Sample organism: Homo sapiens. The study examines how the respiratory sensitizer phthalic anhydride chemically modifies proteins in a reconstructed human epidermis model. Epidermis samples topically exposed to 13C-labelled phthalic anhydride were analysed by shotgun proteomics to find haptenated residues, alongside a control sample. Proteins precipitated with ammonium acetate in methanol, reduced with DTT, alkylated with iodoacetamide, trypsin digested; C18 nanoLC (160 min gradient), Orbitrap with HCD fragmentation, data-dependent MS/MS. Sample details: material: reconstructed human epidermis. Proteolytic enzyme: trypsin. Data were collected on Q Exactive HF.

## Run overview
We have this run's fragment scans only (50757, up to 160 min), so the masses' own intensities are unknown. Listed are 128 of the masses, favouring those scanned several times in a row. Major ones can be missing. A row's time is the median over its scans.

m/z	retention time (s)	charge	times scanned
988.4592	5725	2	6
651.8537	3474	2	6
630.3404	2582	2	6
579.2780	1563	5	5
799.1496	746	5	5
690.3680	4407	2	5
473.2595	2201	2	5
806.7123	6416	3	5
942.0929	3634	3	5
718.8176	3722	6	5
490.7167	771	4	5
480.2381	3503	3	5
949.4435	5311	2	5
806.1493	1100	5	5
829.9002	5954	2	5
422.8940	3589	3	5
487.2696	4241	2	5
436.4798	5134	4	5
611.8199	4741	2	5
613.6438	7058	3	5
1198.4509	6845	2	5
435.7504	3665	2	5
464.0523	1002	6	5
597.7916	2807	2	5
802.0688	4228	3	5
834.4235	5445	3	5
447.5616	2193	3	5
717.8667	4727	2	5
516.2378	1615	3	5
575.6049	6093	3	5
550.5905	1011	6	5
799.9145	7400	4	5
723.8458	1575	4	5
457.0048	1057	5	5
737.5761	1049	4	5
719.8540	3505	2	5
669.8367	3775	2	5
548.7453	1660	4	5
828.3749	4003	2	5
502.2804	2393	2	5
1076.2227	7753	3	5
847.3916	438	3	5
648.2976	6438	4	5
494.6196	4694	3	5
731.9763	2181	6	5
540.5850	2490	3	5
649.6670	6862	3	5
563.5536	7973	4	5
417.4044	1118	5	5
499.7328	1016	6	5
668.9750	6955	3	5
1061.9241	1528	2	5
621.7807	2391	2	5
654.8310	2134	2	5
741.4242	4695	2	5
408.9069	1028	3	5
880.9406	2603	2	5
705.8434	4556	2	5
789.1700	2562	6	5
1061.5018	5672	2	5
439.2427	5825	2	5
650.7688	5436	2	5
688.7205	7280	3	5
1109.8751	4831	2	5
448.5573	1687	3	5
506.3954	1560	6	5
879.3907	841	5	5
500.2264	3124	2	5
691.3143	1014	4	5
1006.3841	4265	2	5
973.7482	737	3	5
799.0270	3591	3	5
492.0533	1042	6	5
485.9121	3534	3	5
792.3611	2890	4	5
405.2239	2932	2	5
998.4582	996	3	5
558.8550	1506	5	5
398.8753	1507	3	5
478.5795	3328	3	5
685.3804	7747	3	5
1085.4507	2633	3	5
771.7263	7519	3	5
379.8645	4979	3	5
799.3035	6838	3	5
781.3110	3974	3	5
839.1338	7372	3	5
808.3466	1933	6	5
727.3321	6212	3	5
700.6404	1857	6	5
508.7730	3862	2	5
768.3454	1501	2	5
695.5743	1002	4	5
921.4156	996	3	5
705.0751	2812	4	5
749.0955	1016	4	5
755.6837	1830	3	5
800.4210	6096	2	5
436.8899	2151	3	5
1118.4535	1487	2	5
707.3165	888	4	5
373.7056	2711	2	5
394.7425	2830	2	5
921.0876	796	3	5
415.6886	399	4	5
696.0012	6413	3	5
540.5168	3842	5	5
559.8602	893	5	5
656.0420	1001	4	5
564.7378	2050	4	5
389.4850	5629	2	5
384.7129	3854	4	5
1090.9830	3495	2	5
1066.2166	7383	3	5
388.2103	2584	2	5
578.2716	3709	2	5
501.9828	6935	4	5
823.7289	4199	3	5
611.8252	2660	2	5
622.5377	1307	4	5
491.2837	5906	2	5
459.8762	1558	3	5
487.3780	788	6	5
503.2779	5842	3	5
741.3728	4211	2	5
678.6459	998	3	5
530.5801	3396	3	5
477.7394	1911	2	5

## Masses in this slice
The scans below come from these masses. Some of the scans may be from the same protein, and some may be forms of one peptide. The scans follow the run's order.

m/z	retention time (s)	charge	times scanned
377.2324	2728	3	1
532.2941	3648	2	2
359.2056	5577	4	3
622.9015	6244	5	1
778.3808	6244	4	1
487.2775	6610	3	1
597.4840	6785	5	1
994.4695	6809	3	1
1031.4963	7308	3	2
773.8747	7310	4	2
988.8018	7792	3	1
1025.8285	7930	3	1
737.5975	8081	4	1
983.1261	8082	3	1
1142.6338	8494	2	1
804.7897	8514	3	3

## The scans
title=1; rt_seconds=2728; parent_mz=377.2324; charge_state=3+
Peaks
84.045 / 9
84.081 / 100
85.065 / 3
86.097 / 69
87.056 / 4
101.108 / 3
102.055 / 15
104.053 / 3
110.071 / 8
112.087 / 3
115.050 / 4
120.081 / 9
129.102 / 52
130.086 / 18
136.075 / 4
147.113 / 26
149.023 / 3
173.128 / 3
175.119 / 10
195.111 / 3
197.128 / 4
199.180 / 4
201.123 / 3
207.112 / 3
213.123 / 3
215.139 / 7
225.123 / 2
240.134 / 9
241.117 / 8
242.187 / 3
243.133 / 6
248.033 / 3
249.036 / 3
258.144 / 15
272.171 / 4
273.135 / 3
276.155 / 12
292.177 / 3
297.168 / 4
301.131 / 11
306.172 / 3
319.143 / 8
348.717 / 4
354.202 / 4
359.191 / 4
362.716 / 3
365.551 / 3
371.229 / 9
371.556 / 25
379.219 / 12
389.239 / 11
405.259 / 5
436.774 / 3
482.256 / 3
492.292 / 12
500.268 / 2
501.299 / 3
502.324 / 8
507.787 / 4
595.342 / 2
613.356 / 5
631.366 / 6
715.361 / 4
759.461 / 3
Annotation: 84.05 = E-H2O immonium | 84.08 = K-NH3 immonium | 86.10 = L/I immonium | 101.11 = a1 | 102.06 = E immonium | 129.10 = y1-H2O | 130.09 = y1-NH3 | 147.11 = y1 | 215.14 = int(EL-CO) | 225.12 = int(EL-H2O) | 240.13 = b2-H2O | 241.12 = b2-NH3 | 242.19 = int(LK) | 243.13 = int(EL) | 258.14 = b2 | 276.16 = y2 | 306.17 = b5-NH3^2+ | 354.20 = b3-NH3 | 362.72 = b6-NH3^2+ | 371.23 = b3 | 371.56 = p-NH3^3+ | 389.24 = y3 | 436.77 = y7^2+ | 492.29 = b8^2+ | 500.27 = int(ELKE) | 501.30 = y8^2+ | 502.32 = y4 | 613.36 = y5-H2O | 631.37 = y5 | 759.46 = y6
Rank 1: KELKELLEK (99%)

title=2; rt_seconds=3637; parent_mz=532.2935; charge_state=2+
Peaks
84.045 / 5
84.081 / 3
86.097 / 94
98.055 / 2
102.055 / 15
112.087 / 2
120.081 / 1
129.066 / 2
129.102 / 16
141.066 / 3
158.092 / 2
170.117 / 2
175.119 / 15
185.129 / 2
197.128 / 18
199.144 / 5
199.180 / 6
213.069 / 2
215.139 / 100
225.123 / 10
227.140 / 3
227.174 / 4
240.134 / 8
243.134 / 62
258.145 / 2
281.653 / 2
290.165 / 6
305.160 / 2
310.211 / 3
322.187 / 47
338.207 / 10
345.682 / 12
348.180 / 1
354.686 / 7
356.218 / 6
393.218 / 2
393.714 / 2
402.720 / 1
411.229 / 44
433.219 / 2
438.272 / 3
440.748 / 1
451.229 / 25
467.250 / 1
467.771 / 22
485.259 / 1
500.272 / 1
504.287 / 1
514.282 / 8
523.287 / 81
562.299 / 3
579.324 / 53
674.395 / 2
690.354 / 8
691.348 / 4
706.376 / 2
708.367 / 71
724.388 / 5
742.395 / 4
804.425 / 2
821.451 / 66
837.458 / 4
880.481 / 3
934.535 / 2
Annotation: 84.05 = E-H2O immonium | 84.08 = K-NH3 immonium | 86.10 = L/I immonium | 102.06 = a1 | 112.09 = R-NH3 immonium | 120.08 = F immonium | 158.09 = y1-NH3 | 175.12 = y1 | 199.18 = int(LL-CO) | 215.14 = a2 | 225.12 = b2-H2O | 227.17 = int(LL) | 240.13 = int(EK-H2O) | 243.13 = b2 | 258.15 = int(EK) | 281.65 = y4-NH3^2+ | 290.17 = y4^2+ | 305.16 = y2-NH3 | 322.19 = y2 | 338.21 = b3-H2O | 345.68 = y5-H2O^2+ | 354.69 = y5^2+ | 356.22 = b3 | 402.72 = y6-NH3^2+ | 411.23 = y6^2+ | 433.22 = y3-H2O | 451.23 = y3 | 467.25 = b4-H2O | 467.77 = y7^2+ | 485.26 = b4 | 500.27 = int(LEKE) | 523.29 = p-H2O^2+ | 562.30 = y4-NH3 | 579.32 = y4 | 690.35 = y5-H2O | 708.37 = y5 | 724.39 = b6-H2O | 742.40 = b6 | 804.43 = y6-NH3 | 821.45 = y6 | 934.54 = y7
Rank 1: ELLEKEFR (99%)

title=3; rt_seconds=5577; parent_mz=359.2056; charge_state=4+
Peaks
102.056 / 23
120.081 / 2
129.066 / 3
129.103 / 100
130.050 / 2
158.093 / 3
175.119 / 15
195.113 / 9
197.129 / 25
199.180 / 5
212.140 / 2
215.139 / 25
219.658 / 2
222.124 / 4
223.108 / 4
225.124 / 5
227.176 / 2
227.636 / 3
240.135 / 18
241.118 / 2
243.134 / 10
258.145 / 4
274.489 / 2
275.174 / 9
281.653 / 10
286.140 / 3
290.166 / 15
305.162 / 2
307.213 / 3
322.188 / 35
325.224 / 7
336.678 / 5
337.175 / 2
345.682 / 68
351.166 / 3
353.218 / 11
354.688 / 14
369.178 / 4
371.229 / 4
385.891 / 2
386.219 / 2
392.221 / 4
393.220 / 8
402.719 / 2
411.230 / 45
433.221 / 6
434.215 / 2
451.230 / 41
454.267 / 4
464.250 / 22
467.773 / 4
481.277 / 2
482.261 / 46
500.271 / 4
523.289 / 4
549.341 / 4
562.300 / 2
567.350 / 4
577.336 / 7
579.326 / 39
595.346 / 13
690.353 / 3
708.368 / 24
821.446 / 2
Relative to scan 2, the neutral mass is about 370.22 Da heavier. Shared peaks include scan 2's y3, y4, y4^2+, y5, y5^2+, y6, y6^2+ and y7^2+.
Annotation: 102.06 = a1 | 120.08 = F immonium | 158.09 = y1-NH3 | 175.12 = y1 | 199.18 = int(LL-CO) | 215.14 = a2 | 225.12 = b2-H2O | 227.18 = int(LL) | 240.14 = int(KE-H2O) | 243.13 = b2 | 258.15 = int(KE) | 274.49 = y6^3+ | 281.65 = y4-NH3^2+ | 290.17 = y4^2+ | 305.16 = y2-NH3 | 322.19 = y2 | 345.68 = y5-H2O^2+ | 353.22 = b3-H2O | 354.69 = y5^2+ | 371.23 = b3 | 402.72 = y6-NH3^2+ | 411.23 = y6^2+ | 433.22 = y3-H2O | 451.23 = y3 | 467.77 = y7^2+ | 482.26 = b4-H2O | 500.27 = b4 | 523.29 = y8-H2O^2+ | 562.30 = y4-NH3 | 579.33 = y4 | 595.35 = b5-H2O | 690.35 = y5-H2O | 708.37 = y5 | 821.45 = y6
Rank 1: ELKELLEKEFR (99%)

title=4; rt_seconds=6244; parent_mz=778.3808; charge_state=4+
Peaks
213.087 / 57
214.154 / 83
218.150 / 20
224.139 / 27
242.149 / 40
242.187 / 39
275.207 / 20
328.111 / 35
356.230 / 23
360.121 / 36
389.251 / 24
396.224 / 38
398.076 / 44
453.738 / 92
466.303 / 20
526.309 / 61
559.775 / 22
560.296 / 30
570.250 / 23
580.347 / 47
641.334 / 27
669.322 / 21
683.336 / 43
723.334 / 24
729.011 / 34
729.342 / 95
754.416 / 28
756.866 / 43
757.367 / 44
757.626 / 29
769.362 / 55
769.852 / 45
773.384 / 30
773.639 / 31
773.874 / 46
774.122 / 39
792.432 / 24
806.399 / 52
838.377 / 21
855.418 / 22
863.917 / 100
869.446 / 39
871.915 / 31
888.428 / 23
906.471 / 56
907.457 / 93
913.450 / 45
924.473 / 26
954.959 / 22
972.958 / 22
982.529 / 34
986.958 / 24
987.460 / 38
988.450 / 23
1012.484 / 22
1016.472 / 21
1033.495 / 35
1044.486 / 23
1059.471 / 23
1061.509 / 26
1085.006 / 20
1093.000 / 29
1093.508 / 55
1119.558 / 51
Annotation: 213.09 = int(PD) | 214.15 = a2 | 224.14 = b2-H2O | 242.15 = b2 | 242.19 = int(LK) | 275.21 = y2 | 328.11 = int(PDD) | 356.23 = int(LKN) | 360.12 = int(PDM[Oxidation]) | 389.25 = y3 | 396.22 = b7-H2O^2+ | 453.74 = b8-H2O^2+ | 466.30 = b4-NH3 | 526.31 = y4 | 559.78 = b10-H2O^2+ | 560.30 = y9^2+ | 580.35 = b5-NH3 | 641.33 = y5 | 683.34 = y11^2+ | 729.01 = y18^3+ | 729.34 = y18^3+ iso1 | 754.42 = y6 | 756.87 = y12^2+ | 757.37 = y12^2+ iso1 | 773.38 = p-H2O^4+ | 773.64 = p-H2O^4+ iso1 | 792.43 = b7-NH3 | 806.40 = y13^2+ | 863.92 = y14^2+ | 869.45 = y7 | 906.47 = b8-H2O | 907.46 = b8-NH3 | 913.45 = y15^2+ | 924.47 = b8 | 954.96 = y16-CH4SO^2+ | 982.53 = y8 | 986.96 = y16^2+ | 987.46 = y16^2+ iso1 | 1012.48 = y17-CH4SO^2+ | 1044.49 = y17^2+ | 1093.00 = y18^2+ | 1093.51 = y18^2+ iso1
Rank 1: QILKNPDDPDM[Oxidation]VDVFMDHLDIDHNKK with an M+2 precursor (95%)

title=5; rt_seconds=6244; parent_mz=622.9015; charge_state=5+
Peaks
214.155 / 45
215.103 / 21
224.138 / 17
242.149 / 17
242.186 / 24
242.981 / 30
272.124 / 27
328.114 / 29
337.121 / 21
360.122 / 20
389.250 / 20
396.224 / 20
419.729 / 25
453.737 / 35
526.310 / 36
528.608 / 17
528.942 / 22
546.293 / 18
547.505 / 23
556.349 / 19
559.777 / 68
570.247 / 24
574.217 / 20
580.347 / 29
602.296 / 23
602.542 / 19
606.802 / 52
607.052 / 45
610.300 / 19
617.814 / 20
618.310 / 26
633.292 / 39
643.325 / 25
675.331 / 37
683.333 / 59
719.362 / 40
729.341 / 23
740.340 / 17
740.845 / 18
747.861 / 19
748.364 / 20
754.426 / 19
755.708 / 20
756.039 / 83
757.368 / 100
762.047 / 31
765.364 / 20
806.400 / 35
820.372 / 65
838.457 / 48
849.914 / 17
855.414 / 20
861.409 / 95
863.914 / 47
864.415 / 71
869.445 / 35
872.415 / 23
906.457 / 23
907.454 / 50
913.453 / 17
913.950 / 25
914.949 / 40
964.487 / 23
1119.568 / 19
Annotation: 214.16 = a2 | 224.14 = b2-H2O | 242.15 = b2 | 328.11 = int(PDD) | 360.12 = int(PDM[Oxidation]) | 389.25 = y3 | 396.22 = b7-H2O^2+ | 453.74 = b8-H2O^2+ | 526.31 = y4 | 559.78 = b10-H2O^2+ | 574.22 = int(PDM[Oxidation]VD) | 580.35 = b5-NH3 | 617.81 = y10^2+ | 618.31 = y10^2+ iso1 | 633.29 = b11-H2O^2+ | 683.33 = y11^2+ | 740.34 = b13-H2O^2+ | 740.85 = b13-H2O^2+ iso1 | 747.86 = y12-H2O^2+ | 748.36 = y12-H2O^2+ iso1 | 754.43 = y6 | 806.40 = y13^2+ | 863.91 = y14^2+ | 864.42 = y14^2+ iso1 | 869.45 = y7 | 872.42 = b15^2+ | 907.45 = b8-NH3 | 913.45 = y15^2+ | 913.95 = y15^2+ iso1
Rank 1: QILKNPDDPDM[Oxidation]VDVFMDHLDIDHNKK with an M+2 precursor (65%); alternatively QILKNPDDP[Oxidation]DMVDVFMDHLDIDHNKK with an M+2 precursor (20%)
Too few site-determining ions to place the modification firmly.

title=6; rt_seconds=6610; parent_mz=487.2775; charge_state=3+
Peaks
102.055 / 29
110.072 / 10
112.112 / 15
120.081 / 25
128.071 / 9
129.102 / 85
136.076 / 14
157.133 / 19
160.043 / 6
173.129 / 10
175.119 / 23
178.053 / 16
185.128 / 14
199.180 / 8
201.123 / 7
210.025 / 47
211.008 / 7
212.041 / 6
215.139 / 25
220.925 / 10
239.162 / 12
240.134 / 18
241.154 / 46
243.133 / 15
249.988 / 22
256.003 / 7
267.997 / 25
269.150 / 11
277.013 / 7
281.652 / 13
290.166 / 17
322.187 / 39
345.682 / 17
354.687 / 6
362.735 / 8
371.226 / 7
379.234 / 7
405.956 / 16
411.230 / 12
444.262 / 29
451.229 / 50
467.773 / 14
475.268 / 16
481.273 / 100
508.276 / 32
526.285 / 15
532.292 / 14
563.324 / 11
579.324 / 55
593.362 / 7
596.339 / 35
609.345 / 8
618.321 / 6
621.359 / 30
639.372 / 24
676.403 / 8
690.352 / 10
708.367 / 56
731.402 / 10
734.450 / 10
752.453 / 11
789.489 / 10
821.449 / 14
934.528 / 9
Against scan 3, the neutral mass is about 26.02 Da heavier. Recurring here: that scan's y3, y4, y4^2+, y5, y5^2+, y6, y6^2+ and y7^2+. Shifted by that mass: that scan's b2 to 269.15, b4 to 526.29.
Annotation: 102.06 = E immonium | 120.08 = F immonium | 128.07 = a1 | 175.12 = y1 | 215.14 = int(EL-CO) | 241.15 = a2 | 243.13 = int(EL) | 269.15 = b2 | 281.65 = y4-NH3^2+ | 290.17 = y4^2+ | 322.19 = y2 | 345.68 = y5-H2O^2+ | 354.69 = y5^2+ | 371.23 = int(LKE) | 379.23 = b3-H2O | 411.23 = y6^2+ | 451.23 = y3 | 467.77 = y7^2+ | 481.27 = p-H2O^3+ | 508.28 = b4-H2O | 526.29 = b4 | 532.29 = y8^2+ | 579.32 = y4 | 596.34 = y9^2+ | 621.36 = b5-H2O | 639.37 = b5 | 690.35 = y5-H2O | 708.37 = y5 | 734.45 = b6-H2O | 752.45 = b6 | 821.45 = y6 | 934.53 = y7
Rank 1: [Delta:H(2)C(2)]-ELKELLEKEFR (80%)

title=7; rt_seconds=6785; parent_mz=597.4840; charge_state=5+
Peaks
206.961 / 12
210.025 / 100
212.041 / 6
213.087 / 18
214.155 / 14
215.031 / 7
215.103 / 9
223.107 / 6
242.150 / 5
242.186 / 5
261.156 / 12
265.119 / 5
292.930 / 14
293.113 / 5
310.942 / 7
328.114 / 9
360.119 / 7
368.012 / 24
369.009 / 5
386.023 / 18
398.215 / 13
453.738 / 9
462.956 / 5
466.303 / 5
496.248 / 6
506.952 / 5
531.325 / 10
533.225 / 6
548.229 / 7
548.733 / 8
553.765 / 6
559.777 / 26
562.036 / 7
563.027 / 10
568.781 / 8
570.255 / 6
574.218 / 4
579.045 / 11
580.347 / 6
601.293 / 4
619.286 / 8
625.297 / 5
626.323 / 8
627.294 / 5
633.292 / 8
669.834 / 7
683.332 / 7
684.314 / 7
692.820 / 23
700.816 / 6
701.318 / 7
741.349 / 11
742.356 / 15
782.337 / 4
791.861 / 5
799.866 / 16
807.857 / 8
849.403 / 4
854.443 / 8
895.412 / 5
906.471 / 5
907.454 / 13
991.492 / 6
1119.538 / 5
Annotation: 214.16 = a2 | 242.15 = b2 | 261.16 = y2 | 328.11 = int(PDD) | 360.12 = int(PDM[Oxidation]) | 398.22 = y3 | 453.74 = b8-H2O^2+ | 466.30 = b4-NH3 | 496.25 = y8^2+ | 553.77 = y9^2+ | 559.78 = b10-H2O^2+ | 568.78 = b10^2+ | 574.22 = int(PDM[Oxidation]VD) | 580.35 = b5-NH3 | 619.29 = y10^2+ | 626.32 = y5 | 633.29 = b11-H2O^2+ | 684.31 = y11-NH3^2+ | 692.82 = y11^2+ | 741.35 = y6 | 742.36 = y12^2+ | 799.87 = y13^2+ | 849.40 = y14^2+ | 854.44 = y7 | 906.47 = b8-H2O | 907.45 = b8-NH3 | 991.49 = y8 | 1119.54 = b10-NH3
Rank 1: QILKNPDDPDM[Oxidation]VDVFMDHLDIDHNK with an M+3 precursor (95%)

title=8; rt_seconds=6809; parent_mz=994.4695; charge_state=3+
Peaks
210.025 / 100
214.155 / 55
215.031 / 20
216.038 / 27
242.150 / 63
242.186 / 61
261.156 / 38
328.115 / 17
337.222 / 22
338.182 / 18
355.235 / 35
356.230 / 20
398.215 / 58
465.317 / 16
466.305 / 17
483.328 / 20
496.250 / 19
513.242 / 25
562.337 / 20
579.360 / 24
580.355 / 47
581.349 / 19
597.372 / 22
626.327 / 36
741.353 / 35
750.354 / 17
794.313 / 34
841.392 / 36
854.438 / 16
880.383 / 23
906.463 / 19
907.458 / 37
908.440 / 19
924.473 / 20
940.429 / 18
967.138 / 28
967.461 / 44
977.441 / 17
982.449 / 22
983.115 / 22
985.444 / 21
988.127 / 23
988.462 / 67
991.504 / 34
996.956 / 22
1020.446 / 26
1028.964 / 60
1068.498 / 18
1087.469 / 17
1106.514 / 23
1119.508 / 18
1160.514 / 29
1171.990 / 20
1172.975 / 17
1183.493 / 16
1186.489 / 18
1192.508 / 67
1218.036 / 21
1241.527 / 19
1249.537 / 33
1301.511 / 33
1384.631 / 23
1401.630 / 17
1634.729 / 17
Annotation: 214.16 = a2 | 242.15 = b2 | 242.19 = int(LK) | 261.16 = y2 | 328.12 = int(PDD) | 337.22 = b3-H2O | 355.24 = b3 | 356.23 = int(LKN) | 398.22 = y3 | 465.32 = b4-H2O | 466.31 = b4-NH3 | 483.33 = b4 | 496.25 = y8^2+ | 513.24 = y4 | 579.36 = b5-H2O | 597.37 = b5 | 626.33 = y5 | 741.35 = y6 | 854.44 = y7 | 906.46 = b8-H2O | 907.46 = b8-NH3 | 924.47 = b8 | 988.13 = p-H2O^3+ | 988.46 = p-NH3^3+ | 991.50 = y8 | 996.96 = y17-CH4SO^2+ | 1020.45 = y17-NH3^2+ | 1028.96 = y17^2+ | 1106.51 = y9 | 1160.51 = y20-CH4SO^2+ | 1192.51 = y20^2+ | 1249.54 = y21^2+ | 1384.63 = y11
Rank 1: QILKNPDDPDM[Oxidation]VDVFMDHLDIDHNK with an M+1 precursor (65%); alternatively QILKNPDDPDMVDVFM[Oxidation]DHLDIDHNK with an M+1 precursor (20%); alternatively QILKNPDDP[Oxidation]DMVDVFMDHLDIDHNK with an M+1 precursor (10%)
Too few site-determining ions to place the modification firmly.

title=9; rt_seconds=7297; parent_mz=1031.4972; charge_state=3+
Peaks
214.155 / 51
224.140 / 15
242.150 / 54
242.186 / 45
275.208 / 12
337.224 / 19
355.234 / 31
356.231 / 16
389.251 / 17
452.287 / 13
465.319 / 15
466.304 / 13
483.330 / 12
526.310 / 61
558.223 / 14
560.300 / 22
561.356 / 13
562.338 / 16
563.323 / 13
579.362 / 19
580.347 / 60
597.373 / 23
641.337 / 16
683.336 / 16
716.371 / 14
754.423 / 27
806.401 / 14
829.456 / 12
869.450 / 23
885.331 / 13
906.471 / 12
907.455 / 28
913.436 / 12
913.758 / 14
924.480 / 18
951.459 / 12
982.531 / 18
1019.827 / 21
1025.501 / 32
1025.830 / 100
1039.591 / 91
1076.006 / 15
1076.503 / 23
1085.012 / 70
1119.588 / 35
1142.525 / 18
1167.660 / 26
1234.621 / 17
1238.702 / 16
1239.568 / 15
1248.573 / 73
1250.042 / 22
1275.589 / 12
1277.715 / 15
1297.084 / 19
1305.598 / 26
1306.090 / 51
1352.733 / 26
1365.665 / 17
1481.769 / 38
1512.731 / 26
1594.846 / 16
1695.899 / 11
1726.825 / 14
Annotation: 214.16 = a2 | 224.14 = b2-H2O | 242.15 = b2 | 242.19 = int(LK) | 275.21 = y2 | 337.22 = b3-H2O | 355.23 = b3 | 356.23 = int(LKN) | 389.25 = y3 | 465.32 = b4-H2O | 466.30 = b4-NH3 | 483.33 = b4 | 526.31 = y4 | 558.22 = int(PDMVD) | 560.30 = y9^2+ | 579.36 = b5-H2O | 580.35 = b5-NH3 | 597.37 = b5 | 641.34 = y5 | 683.34 = y11^2+ | 754.42 = y6 | 806.40 = y13^2+ | 869.45 = y7 | 906.47 = b8-H2O | 907.46 = b8-NH3 | 924.48 = b8 | 982.53 = y8 | 1025.50 = p-H2O^3+ | 1025.83 = p-NH3^3+ | 1076.01 = y18-H2O^2+ | 1076.50 = y18-NH3^2+ | 1085.01 = y18^2+ | 1119.59 = y9 | 1142.53 = y19^2+ | 1234.62 = y10 | 1239.57 = y21-H2O^2+ | 1248.57 = y21^2+ | 1275.59 = b22-NH3^2+ | 1297.08 = y22-NH3^2+ | 1305.60 = y22^2+ | 1306.09 = y22^2+ iso1 | 1365.67 = y11 | 1512.73 = y12 | 1726.83 = y14
Rank 1: QILKNPDDPDMVDVFMDHLDIDHNKK (99%)

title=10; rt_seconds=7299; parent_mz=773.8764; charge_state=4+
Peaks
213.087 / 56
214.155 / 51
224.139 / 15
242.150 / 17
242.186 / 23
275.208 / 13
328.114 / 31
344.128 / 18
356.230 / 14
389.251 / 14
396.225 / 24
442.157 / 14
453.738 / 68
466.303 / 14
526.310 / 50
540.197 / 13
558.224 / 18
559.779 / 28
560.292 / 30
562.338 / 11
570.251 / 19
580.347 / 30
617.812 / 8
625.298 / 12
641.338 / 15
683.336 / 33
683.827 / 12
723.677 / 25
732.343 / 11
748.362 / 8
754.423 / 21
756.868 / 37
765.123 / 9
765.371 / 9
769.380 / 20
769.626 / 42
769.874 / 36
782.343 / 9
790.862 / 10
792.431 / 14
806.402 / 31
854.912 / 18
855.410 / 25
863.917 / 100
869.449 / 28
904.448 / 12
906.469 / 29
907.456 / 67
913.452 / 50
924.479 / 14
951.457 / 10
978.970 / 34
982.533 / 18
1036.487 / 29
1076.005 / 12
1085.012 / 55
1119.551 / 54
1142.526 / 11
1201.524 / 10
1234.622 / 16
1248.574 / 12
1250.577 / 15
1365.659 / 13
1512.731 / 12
Same neutral mass as scan 9, at another charge and at about the same time. The peaks in common include scan 9's y10, y11, y11^2+, y12, y13^2+, y18^2+, y19^2+ and y21^2+.
Annotation: 213.09 = int(PD) | 214.16 = a2 | 224.14 = b2-H2O | 242.15 = b2 | 242.19 = int(LK) | 275.21 = y2 | 328.11 = int(PDD) | 344.13 = int(PDM) | 356.23 = int(LKN) | 389.25 = y3 | 396.23 = b7-H2O^2+ | 442.16 = int(NPDD) | 453.74 = b8-H2O^2+ | 466.30 = b4-NH3 | 526.31 = y4 | 540.20 = int(PDDPD) | 558.22 = int(PDMVD) | 559.78 = b10-H2O^2+ | 580.35 = b5-NH3 | 617.81 = y10^2+ | 625.30 = b11-H2O^2+ | 641.34 = y5 | 683.34 = y11^2+ | 723.68 = y18^3+ | 732.34 = b13-H2O^2+ | 748.36 = y12-NH3^2+ | 754.42 = y6 | 756.87 = y12^2+ | 769.38 = p-H2O^4+ | 769.63 = p-NH3^4+ | 769.87 = p-NH3^4+ iso1 | 792.43 = b7-NH3 | 806.40 = y13^2+ | 854.91 = y14-H2O^2+ | 855.41 = b15-H2O^2+ | 863.92 = y14^2+ | 869.45 = y7 | 904.45 = y15-H2O^2+ | 906.47 = b8-H2O | 907.46 = b8-NH3 | 913.45 = y15^2+ | 924.48 = b8 | 978.97 = y16^2+ | 982.53 = y8 | 1036.49 = y17^2+ | 1076.01 = y18-H2O^2+ | 1085.01 = y18^2+ | 1142.53 = y19^2+ | 1234.62 = y10 | 1248.57 = y21^2+ | 1250.58 = b11-NH3 | 1365.66 = y11 | 1512.73 = y12
Rank 1: QILKNPDDPDMVDVFMDHLDIDHNKK (99%)

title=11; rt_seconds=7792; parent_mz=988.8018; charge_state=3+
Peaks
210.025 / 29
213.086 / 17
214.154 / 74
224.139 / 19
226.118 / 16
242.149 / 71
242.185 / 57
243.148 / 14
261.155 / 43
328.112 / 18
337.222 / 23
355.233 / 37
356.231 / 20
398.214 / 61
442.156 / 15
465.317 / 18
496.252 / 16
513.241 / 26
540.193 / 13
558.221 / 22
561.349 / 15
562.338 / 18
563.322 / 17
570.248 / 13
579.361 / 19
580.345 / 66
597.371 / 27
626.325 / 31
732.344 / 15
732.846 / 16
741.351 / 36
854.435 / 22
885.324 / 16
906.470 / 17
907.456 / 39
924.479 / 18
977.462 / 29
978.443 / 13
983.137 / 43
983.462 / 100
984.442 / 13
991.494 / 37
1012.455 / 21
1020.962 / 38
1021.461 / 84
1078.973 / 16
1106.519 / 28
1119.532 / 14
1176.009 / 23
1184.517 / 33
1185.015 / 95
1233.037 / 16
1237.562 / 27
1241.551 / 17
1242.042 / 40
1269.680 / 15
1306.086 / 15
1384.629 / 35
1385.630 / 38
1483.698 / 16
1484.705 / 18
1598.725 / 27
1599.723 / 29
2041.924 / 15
Compared with scan 9, the neutral mass is about 128.09 Da lighter. Recurring here: that scan's b2, b3, b5 and b8. Shifted by that mass: scan 9's y4 to 398.21 (y3 here), y5 to 513.24 (y4 here), y6 to 626.33 (y5 here), y7 to 741.35 (y6 here), y8 to 854.44 (y7 here).
Annotation: 213.09 = int(PD) | 214.15 = a2 | 224.14 = b2-H2O | 242.15 = b2 | 242.19 = int(LK) | 261.16 = y2 | 328.11 = int(PDD) | 337.22 = b3-H2O | 355.23 = b3 | 356.23 = int(LKN) | 398.21 = y3 | 442.16 = int(NPDD) | 465.32 = b4-H2O | 496.25 = y8^2+ | 513.24 = y4 | 540.19 = int(PDDPD) | 558.22 = int(PDMVD) | 579.36 = b5-H2O | 580.35 = b5-NH3 | 597.37 = b5 | 626.33 = y5 | 732.34 = b13-H2O^2+ | 732.85 = b13-H2O^2+ iso1 | 741.35 = y6 | 854.44 = y7 | 906.47 = b8-H2O | 907.46 = b8-NH3 | 924.48 = b8 | 978.44 = b17-H2O^2+ | 991.49 = y8 | 1012.46 = y17-NH3^2+ | 1020.96 = y17^2+ | 1021.46 = y17^2+ iso1 | 1106.52 = y9 | 1119.53 = b10-NH3 | 1176.01 = y20-NH3^2+ | 1184.52 = y20^2+ | 1237.56 = y10 | 1384.63 = y11 | 1385.63 = y11 iso1 | 1483.70 = y12 | 1484.71 = y12 iso1 | 1598.73 = y13 | 1599.72 = y13 iso1
Rank 1: QILKNPDDPDMVDVFMDHLDIDHNK (99%)

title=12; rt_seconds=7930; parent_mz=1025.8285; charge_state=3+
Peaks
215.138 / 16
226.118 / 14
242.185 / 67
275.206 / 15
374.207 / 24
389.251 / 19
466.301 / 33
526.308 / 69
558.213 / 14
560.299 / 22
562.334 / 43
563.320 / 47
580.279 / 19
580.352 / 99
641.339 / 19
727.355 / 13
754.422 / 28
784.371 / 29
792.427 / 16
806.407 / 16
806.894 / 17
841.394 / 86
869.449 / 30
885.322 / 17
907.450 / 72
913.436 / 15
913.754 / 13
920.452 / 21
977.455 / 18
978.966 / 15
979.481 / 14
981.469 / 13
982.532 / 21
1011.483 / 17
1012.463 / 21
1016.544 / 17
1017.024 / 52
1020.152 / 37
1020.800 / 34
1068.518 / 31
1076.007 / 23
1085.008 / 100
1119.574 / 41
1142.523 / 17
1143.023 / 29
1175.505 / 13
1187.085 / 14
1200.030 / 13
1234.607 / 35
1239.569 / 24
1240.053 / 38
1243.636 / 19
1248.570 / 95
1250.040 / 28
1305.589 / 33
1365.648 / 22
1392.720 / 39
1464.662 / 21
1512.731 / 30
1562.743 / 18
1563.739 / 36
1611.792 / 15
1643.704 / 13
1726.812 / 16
Compared with scan 9, the neutral mass is about 17.01 Da lighter. The peaks in common include that scan's y11, y12, y13^2+, y14, y18^2+, y19^2+, y21^2+ and y22^2+.
Annotation: 242.19 = int(LK) | 275.21 = y2 | 389.25 = y3 | 466.30 = b4 | 526.31 = y4 | 560.30 = y9^2+ | 562.33 = b5-H2O | 563.32 = b5-NH3 | 580.35 = b5 | 641.34 = y5 | 754.42 = y6 | 792.43 = b7 | 806.41 = y13^2+ | 869.45 = y7 | 907.45 = b8 | 913.44 = y15^2+ | 978.97 = y16^2+ | 982.53 = y8 | 1020.15 = p-NH3^3+ | 1076.01 = y18-H2O^2+ | 1085.01 = y18^2+ | 1119.57 = y9 | 1142.52 = y19^2+ | 1143.02 = y19^2+ iso1 | 1200.03 = y20^2+ | 1234.61 = y10 | 1239.57 = y21-H2O^2+ | 1240.05 = y21-NH3^2+ | 1248.57 = y21^2+ | 1305.59 = y22^2+ | 1365.65 = y11 | 1464.66 = b13 | 1512.73 = y12 | 1563.74 = b14 | 1611.79 = y13 | 1726.81 = y14
Rank 1: [Gln->pyro-Glu]-QILKNPDDPDMVDVFMDHLDIDHNKK (99%)

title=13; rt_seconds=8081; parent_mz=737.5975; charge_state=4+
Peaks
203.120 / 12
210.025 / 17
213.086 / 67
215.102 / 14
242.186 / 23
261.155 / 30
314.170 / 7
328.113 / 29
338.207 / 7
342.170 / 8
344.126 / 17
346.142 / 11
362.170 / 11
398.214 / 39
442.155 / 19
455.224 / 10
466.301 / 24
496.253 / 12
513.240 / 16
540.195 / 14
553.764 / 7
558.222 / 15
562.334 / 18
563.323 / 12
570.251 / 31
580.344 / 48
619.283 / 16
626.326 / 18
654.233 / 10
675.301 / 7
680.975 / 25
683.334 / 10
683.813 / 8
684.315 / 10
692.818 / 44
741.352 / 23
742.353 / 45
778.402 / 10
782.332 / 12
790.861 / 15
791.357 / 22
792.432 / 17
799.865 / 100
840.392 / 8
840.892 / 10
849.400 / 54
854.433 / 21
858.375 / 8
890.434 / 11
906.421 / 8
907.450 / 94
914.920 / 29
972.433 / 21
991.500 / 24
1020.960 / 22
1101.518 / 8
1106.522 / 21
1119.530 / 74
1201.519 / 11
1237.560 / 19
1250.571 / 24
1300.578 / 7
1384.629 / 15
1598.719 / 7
Relative to scan 11, the neutral mass is about 17.02 Da lighter. Recurring here: scan 11's y7, y8, y8^2+, y9, y10, y11, y13 and y17^2+. Shifted by that mass: that scan's b3 to 338.21, b5 to 580.34, b8 to 907.45.
Annotation: 213.09 = int(PD) | 215.10 = int(VD) | 242.19 = int(LK) | 261.16 = y2 | 314.17 = int(VDV) | 328.11 = int(PDD) | 338.21 = b3 | 344.13 = int(PDM) | 346.14 = int(DMV) | 362.17 = y6-H2O^2+ | 398.21 = y3 | 442.16 = int(NPDD) | 455.22 = int(KNPD) | 466.30 = b4 | 496.25 = y8^2+ | 513.24 = y4 | 540.20 = int(PDDPD) | 553.76 = y9^2+ | 558.22 = int(PDMVD) | 562.33 = b5-H2O | 563.32 = b5-NH3 | 580.34 = b5 | 619.28 = y10^2+ | 626.33 = y5 | 680.98 = y17^3+ | 683.81 = y11-H2O^2+ | 684.32 = y11-H2O^2+ iso1 | 692.82 = y11^2+ | 741.35 = y6 | 742.35 = y12^2+ | 790.86 = y13-H2O^2+ | 791.36 = y13-NH3^2+ | 799.87 = y13^2+ | 840.39 = y14-H2O^2+ | 840.89 = y14-NH3^2+ | 849.40 = y14^2+ | 854.43 = y7 | 907.45 = b8 | 914.92 = y15^2+ | 972.43 = y16^2+ | 991.50 = y8 | 1020.96 = y17^2+ | 1101.52 = b10-H2O | 1106.52 = y9 | 1119.53 = b10 | 1237.56 = y10 | 1250.57 = b11 | 1384.63 = y11 | 1598.72 = y13
Rank 1: [Gln->pyro-Glu]-QILKNPDDPDMVDVFMDHLDIDHNK (99%)

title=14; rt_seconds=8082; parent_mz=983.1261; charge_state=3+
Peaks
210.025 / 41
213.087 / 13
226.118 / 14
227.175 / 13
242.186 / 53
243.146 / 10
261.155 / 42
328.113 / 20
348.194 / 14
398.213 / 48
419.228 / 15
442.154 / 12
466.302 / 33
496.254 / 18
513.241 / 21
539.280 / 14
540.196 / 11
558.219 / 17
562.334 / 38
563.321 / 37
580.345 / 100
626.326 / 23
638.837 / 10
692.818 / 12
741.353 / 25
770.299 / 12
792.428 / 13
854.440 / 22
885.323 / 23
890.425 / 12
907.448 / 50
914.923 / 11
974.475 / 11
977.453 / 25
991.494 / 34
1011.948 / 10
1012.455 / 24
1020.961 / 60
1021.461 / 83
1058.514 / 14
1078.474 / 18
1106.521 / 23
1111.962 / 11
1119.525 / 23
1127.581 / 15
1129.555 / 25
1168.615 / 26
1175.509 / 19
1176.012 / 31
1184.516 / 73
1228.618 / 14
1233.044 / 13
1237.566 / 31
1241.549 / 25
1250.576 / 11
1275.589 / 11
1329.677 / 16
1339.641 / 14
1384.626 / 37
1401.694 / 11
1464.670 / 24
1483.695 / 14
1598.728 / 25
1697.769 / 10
The same neutral mass as scan 13, at another charge and at about the same time. Shared peaks include that scan's y8^2+, y9, y10, y11, y11^2+, y13, y15^2+ and y17^2+.
Annotation: 213.09 = int(PD) | 227.18 = int(IL) | 242.19 = int(LK) | 243.15 = y2-H2O | 261.16 = y2 | 328.11 = int(PDD) | 398.21 = y3 | 442.15 = int(NPDD) | 466.30 = b4 | 496.25 = y8^2+ | 513.24 = y4 | 540.20 = int(PDDPD) | 558.22 = int(PDMVD) | 562.33 = b5-H2O | 563.32 = b5-NH3 | 580.35 = b5 | 626.33 = y5 | 692.82 = y11^2+ | 741.35 = y6 | 792.43 = b7 | 854.44 = y7 | 890.43 = b8-NH3 | 907.45 = b8 | 914.92 = y15^2+ | 974.48 = y8-NH3 | 977.45 = p-NH3^3+ | 991.49 = y8 | 1011.95 = y17-H2O^2+ | 1012.46 = y17-NH3^2+ | 1020.96 = y17^2+ | 1021.46 = y17^2+ iso1 | 1078.47 = y18^2+ | 1106.52 = y9 | 1119.53 = b10 | 1175.51 = y20-H2O^2+ | 1176.01 = y20-NH3^2+ | 1184.52 = y20^2+ | 1237.57 = y10 | 1241.55 = y21^2+ | 1250.58 = b11 | 1275.59 = b22^2+ | 1384.63 = y11 | 1464.67 = b13 | 1483.70 = y12 | 1598.73 = y13
Rank 1: [Gln->pyro-Glu]-QILKNPDDPDMVDVFMDHLDIDHNK (99%)

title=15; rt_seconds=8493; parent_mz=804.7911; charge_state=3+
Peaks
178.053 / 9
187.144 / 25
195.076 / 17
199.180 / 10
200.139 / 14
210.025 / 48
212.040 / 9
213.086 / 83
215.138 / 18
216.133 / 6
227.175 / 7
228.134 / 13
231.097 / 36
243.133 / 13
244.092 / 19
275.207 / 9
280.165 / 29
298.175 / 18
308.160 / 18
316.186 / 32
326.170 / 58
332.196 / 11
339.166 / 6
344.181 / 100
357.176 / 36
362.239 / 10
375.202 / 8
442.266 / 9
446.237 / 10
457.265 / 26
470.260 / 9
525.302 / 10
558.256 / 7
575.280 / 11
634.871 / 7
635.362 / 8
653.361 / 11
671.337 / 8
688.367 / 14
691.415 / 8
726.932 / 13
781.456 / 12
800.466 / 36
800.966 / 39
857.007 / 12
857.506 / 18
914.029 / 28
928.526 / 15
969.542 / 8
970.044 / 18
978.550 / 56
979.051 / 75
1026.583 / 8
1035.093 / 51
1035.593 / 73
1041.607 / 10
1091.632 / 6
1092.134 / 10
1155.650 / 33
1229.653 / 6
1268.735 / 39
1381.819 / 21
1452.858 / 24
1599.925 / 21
Annotation: 187.14 = int(TL-CO) | 199.18 = int(LL-CO) | 200.14 = int(NI-CO) | 213.09 = b2-H2O | 215.14 = int(TL) | 216.13 = int(SK) | 227.18 = int(LL) | 228.13 = int(NI) | 231.10 = b2 | 243.13 = int(LE) | 244.09 = int(EN) | 275.21 = y2 | 316.19 = a3 | 326.17 = b3-H2O | 332.20 = int(IFA) | 339.17 = int(LEN-H2O) | 344.18 = b3 | 357.18 = int(LEN) | 362.24 = y3 | 375.20 = int(NIF) | 446.24 = int(NIFA) | 457.27 = b4 | 470.26 = int(LLEN) | 525.30 = y4 | 634.87 = y10^2+ | 653.36 = y5 | 691.42 = y11^2+ | 726.93 = y12^2+ | 781.46 = y6 | 800.47 = y13^2+ | 800.97 = y13^2+ iso1 | 857.01 = y14^2+ | 857.51 = y14^2+ iso1 | 914.03 = y15^2+ | 928.53 = y7 | 969.54 = y16-H2O^2+ | 970.04 = y16-NH3^2+ | 978.55 = y16^2+ | 979.05 = y16^2+ iso1 | 1026.58 = y17-NH3^2+ | 1035.09 = y17^2+ | 1035.59 = y17^2+ iso1 | 1041.61 = y8 | 1091.63 = y18^2+ | 1092.13 = y18^2+ iso1 | 1155.65 = y9 | 1268.74 = y10 | 1381.82 = y11 | 1452.86 = y12 | 1599.93 = y13
Rank 1: [Acetyl]-STLLENIFAIINLFKQYSKK (99%)

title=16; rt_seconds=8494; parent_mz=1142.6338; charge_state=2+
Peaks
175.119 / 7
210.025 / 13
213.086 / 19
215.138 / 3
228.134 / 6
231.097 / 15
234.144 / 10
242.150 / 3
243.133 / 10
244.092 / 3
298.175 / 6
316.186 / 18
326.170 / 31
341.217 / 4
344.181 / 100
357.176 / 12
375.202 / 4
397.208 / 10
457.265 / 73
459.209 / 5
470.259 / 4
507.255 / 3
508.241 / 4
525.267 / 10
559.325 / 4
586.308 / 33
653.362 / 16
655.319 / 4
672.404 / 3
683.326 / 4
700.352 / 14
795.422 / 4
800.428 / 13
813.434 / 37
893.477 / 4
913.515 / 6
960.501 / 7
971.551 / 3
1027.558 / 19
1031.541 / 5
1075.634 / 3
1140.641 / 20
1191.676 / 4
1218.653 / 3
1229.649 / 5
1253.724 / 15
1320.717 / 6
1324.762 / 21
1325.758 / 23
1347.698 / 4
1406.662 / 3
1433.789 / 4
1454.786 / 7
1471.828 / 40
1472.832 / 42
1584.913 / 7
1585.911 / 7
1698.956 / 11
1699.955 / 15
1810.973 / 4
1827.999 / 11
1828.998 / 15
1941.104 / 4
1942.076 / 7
Relative to scan 15, the neutral mass is about 128.10 Da lighter. Recurring here: scan 15's b2, b3 and b4. Shifted by that mass: scan 15's y3 to 234.14 (y2 here), y4 to 397.21 (y3 here), y5 to 525.27 (y4 here), y6 to 653.36 (y5 here), y7 to 800.43 (y6 here).
Annotation: 213.09 = b2-H2O | 215.14 = int(TL) | 228.13 = int(NI) | 231.10 = b2 | 234.14 = y2 | 243.13 = int(LE) | 244.09 = int(EN) | 316.19 = a3 | 326.17 = b3-H2O | 341.22 = int(IIN) | 344.18 = b3 | 357.18 = int(LEN) | 375.20 = int(NIF) | 397.21 = y3 | 457.27 = b4 | 470.26 = int(LLEN) | 507.26 = y4-H2O | 508.24 = y4-NH3 | 525.27 = y4 | 586.31 = b5 | 653.36 = y5 | 683.33 = b6-NH3 | 700.35 = b6 | 795.42 = b7-H2O | 800.43 = y6 | 813.43 = b7 | 913.52 = y7 | 960.50 = b8 | 1027.56 = y8 | 1031.54 = b9 | 1140.64 = y9 | 1253.72 = y10 | 1324.76 = y11 | 1325.76 = y11 iso1 | 1471.83 = y12 | 1472.83 = y12 iso1 | 1584.91 = y13 | 1585.91 = y13 iso1 | 1698.96 = y14 | 1699.96 = y14 iso1 | 1810.97 = y15-NH3 | 1828.00 = y15 | 1829.00 = y15 iso1
Rank 1: [Acetyl]-STLLENIFAIINLFKQYSK (99%)

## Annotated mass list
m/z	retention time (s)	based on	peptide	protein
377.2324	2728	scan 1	KELKELLEK	FLG
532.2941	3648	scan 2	ELLEKEFR	FLG
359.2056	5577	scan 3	ELKELLEKEFR	FLG
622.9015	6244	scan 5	QILKNPDDPDM[Oxidation]VDVFMDHLDIDHNKK with an M+2 precursor (site uncertain)	FLG
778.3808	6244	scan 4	QILKNPDDPDM[Oxidation]VDVFMDHLDIDHNKK with an M+2 precursor	FLG
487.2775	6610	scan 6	[Delta:H(2)C(2)]-ELKELLEKEFR (uncertain)	FLG, if the peptide is right
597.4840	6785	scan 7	QILKNPDDPDM[Oxidation]VDVFMDHLDIDHNK with an M+3 precursor	FLG
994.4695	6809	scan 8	QILKNPDDPDM[Oxidation]VDVFMDHLDIDHNK with an M+1 precursor (site uncertain)	FLG
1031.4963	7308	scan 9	QILKNPDDPDMVDVFMDHLDIDHNKK	FLG
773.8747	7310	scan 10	QILKNPDDPDMVDVFMDHLDIDHNKK	FLG
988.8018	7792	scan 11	QILKNPDDPDMVDVFMDHLDIDHNK	FLG
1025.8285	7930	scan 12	[Gln->pyro-Glu]-QILKNPDDPDMVDVFMDHLDIDHNKK	FLG
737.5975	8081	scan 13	[Gln->pyro-Glu]-QILKNPDDPDMVDVFMDHLDIDHNK	FLG
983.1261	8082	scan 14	[Gln->pyro-Glu]-QILKNPDDPDMVDVFMDHLDIDHNK	FLG
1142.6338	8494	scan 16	[Acetyl]-STLLENIFAIINLFKQYSK	FLG
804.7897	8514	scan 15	[Acetyl]-STLLENIFAIINLFKQYSKK	FLG

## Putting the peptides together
- Scans 1, 2, 3, 4, 5, 7, 8, 9, 10, 11, 12, 13, 14, 15 and 16: 7 peptides of Filaggrin (FLG, P20930). These scans cover residues 2-21 and 31-68 of its 4061 residues. Scan 6 may belong here too.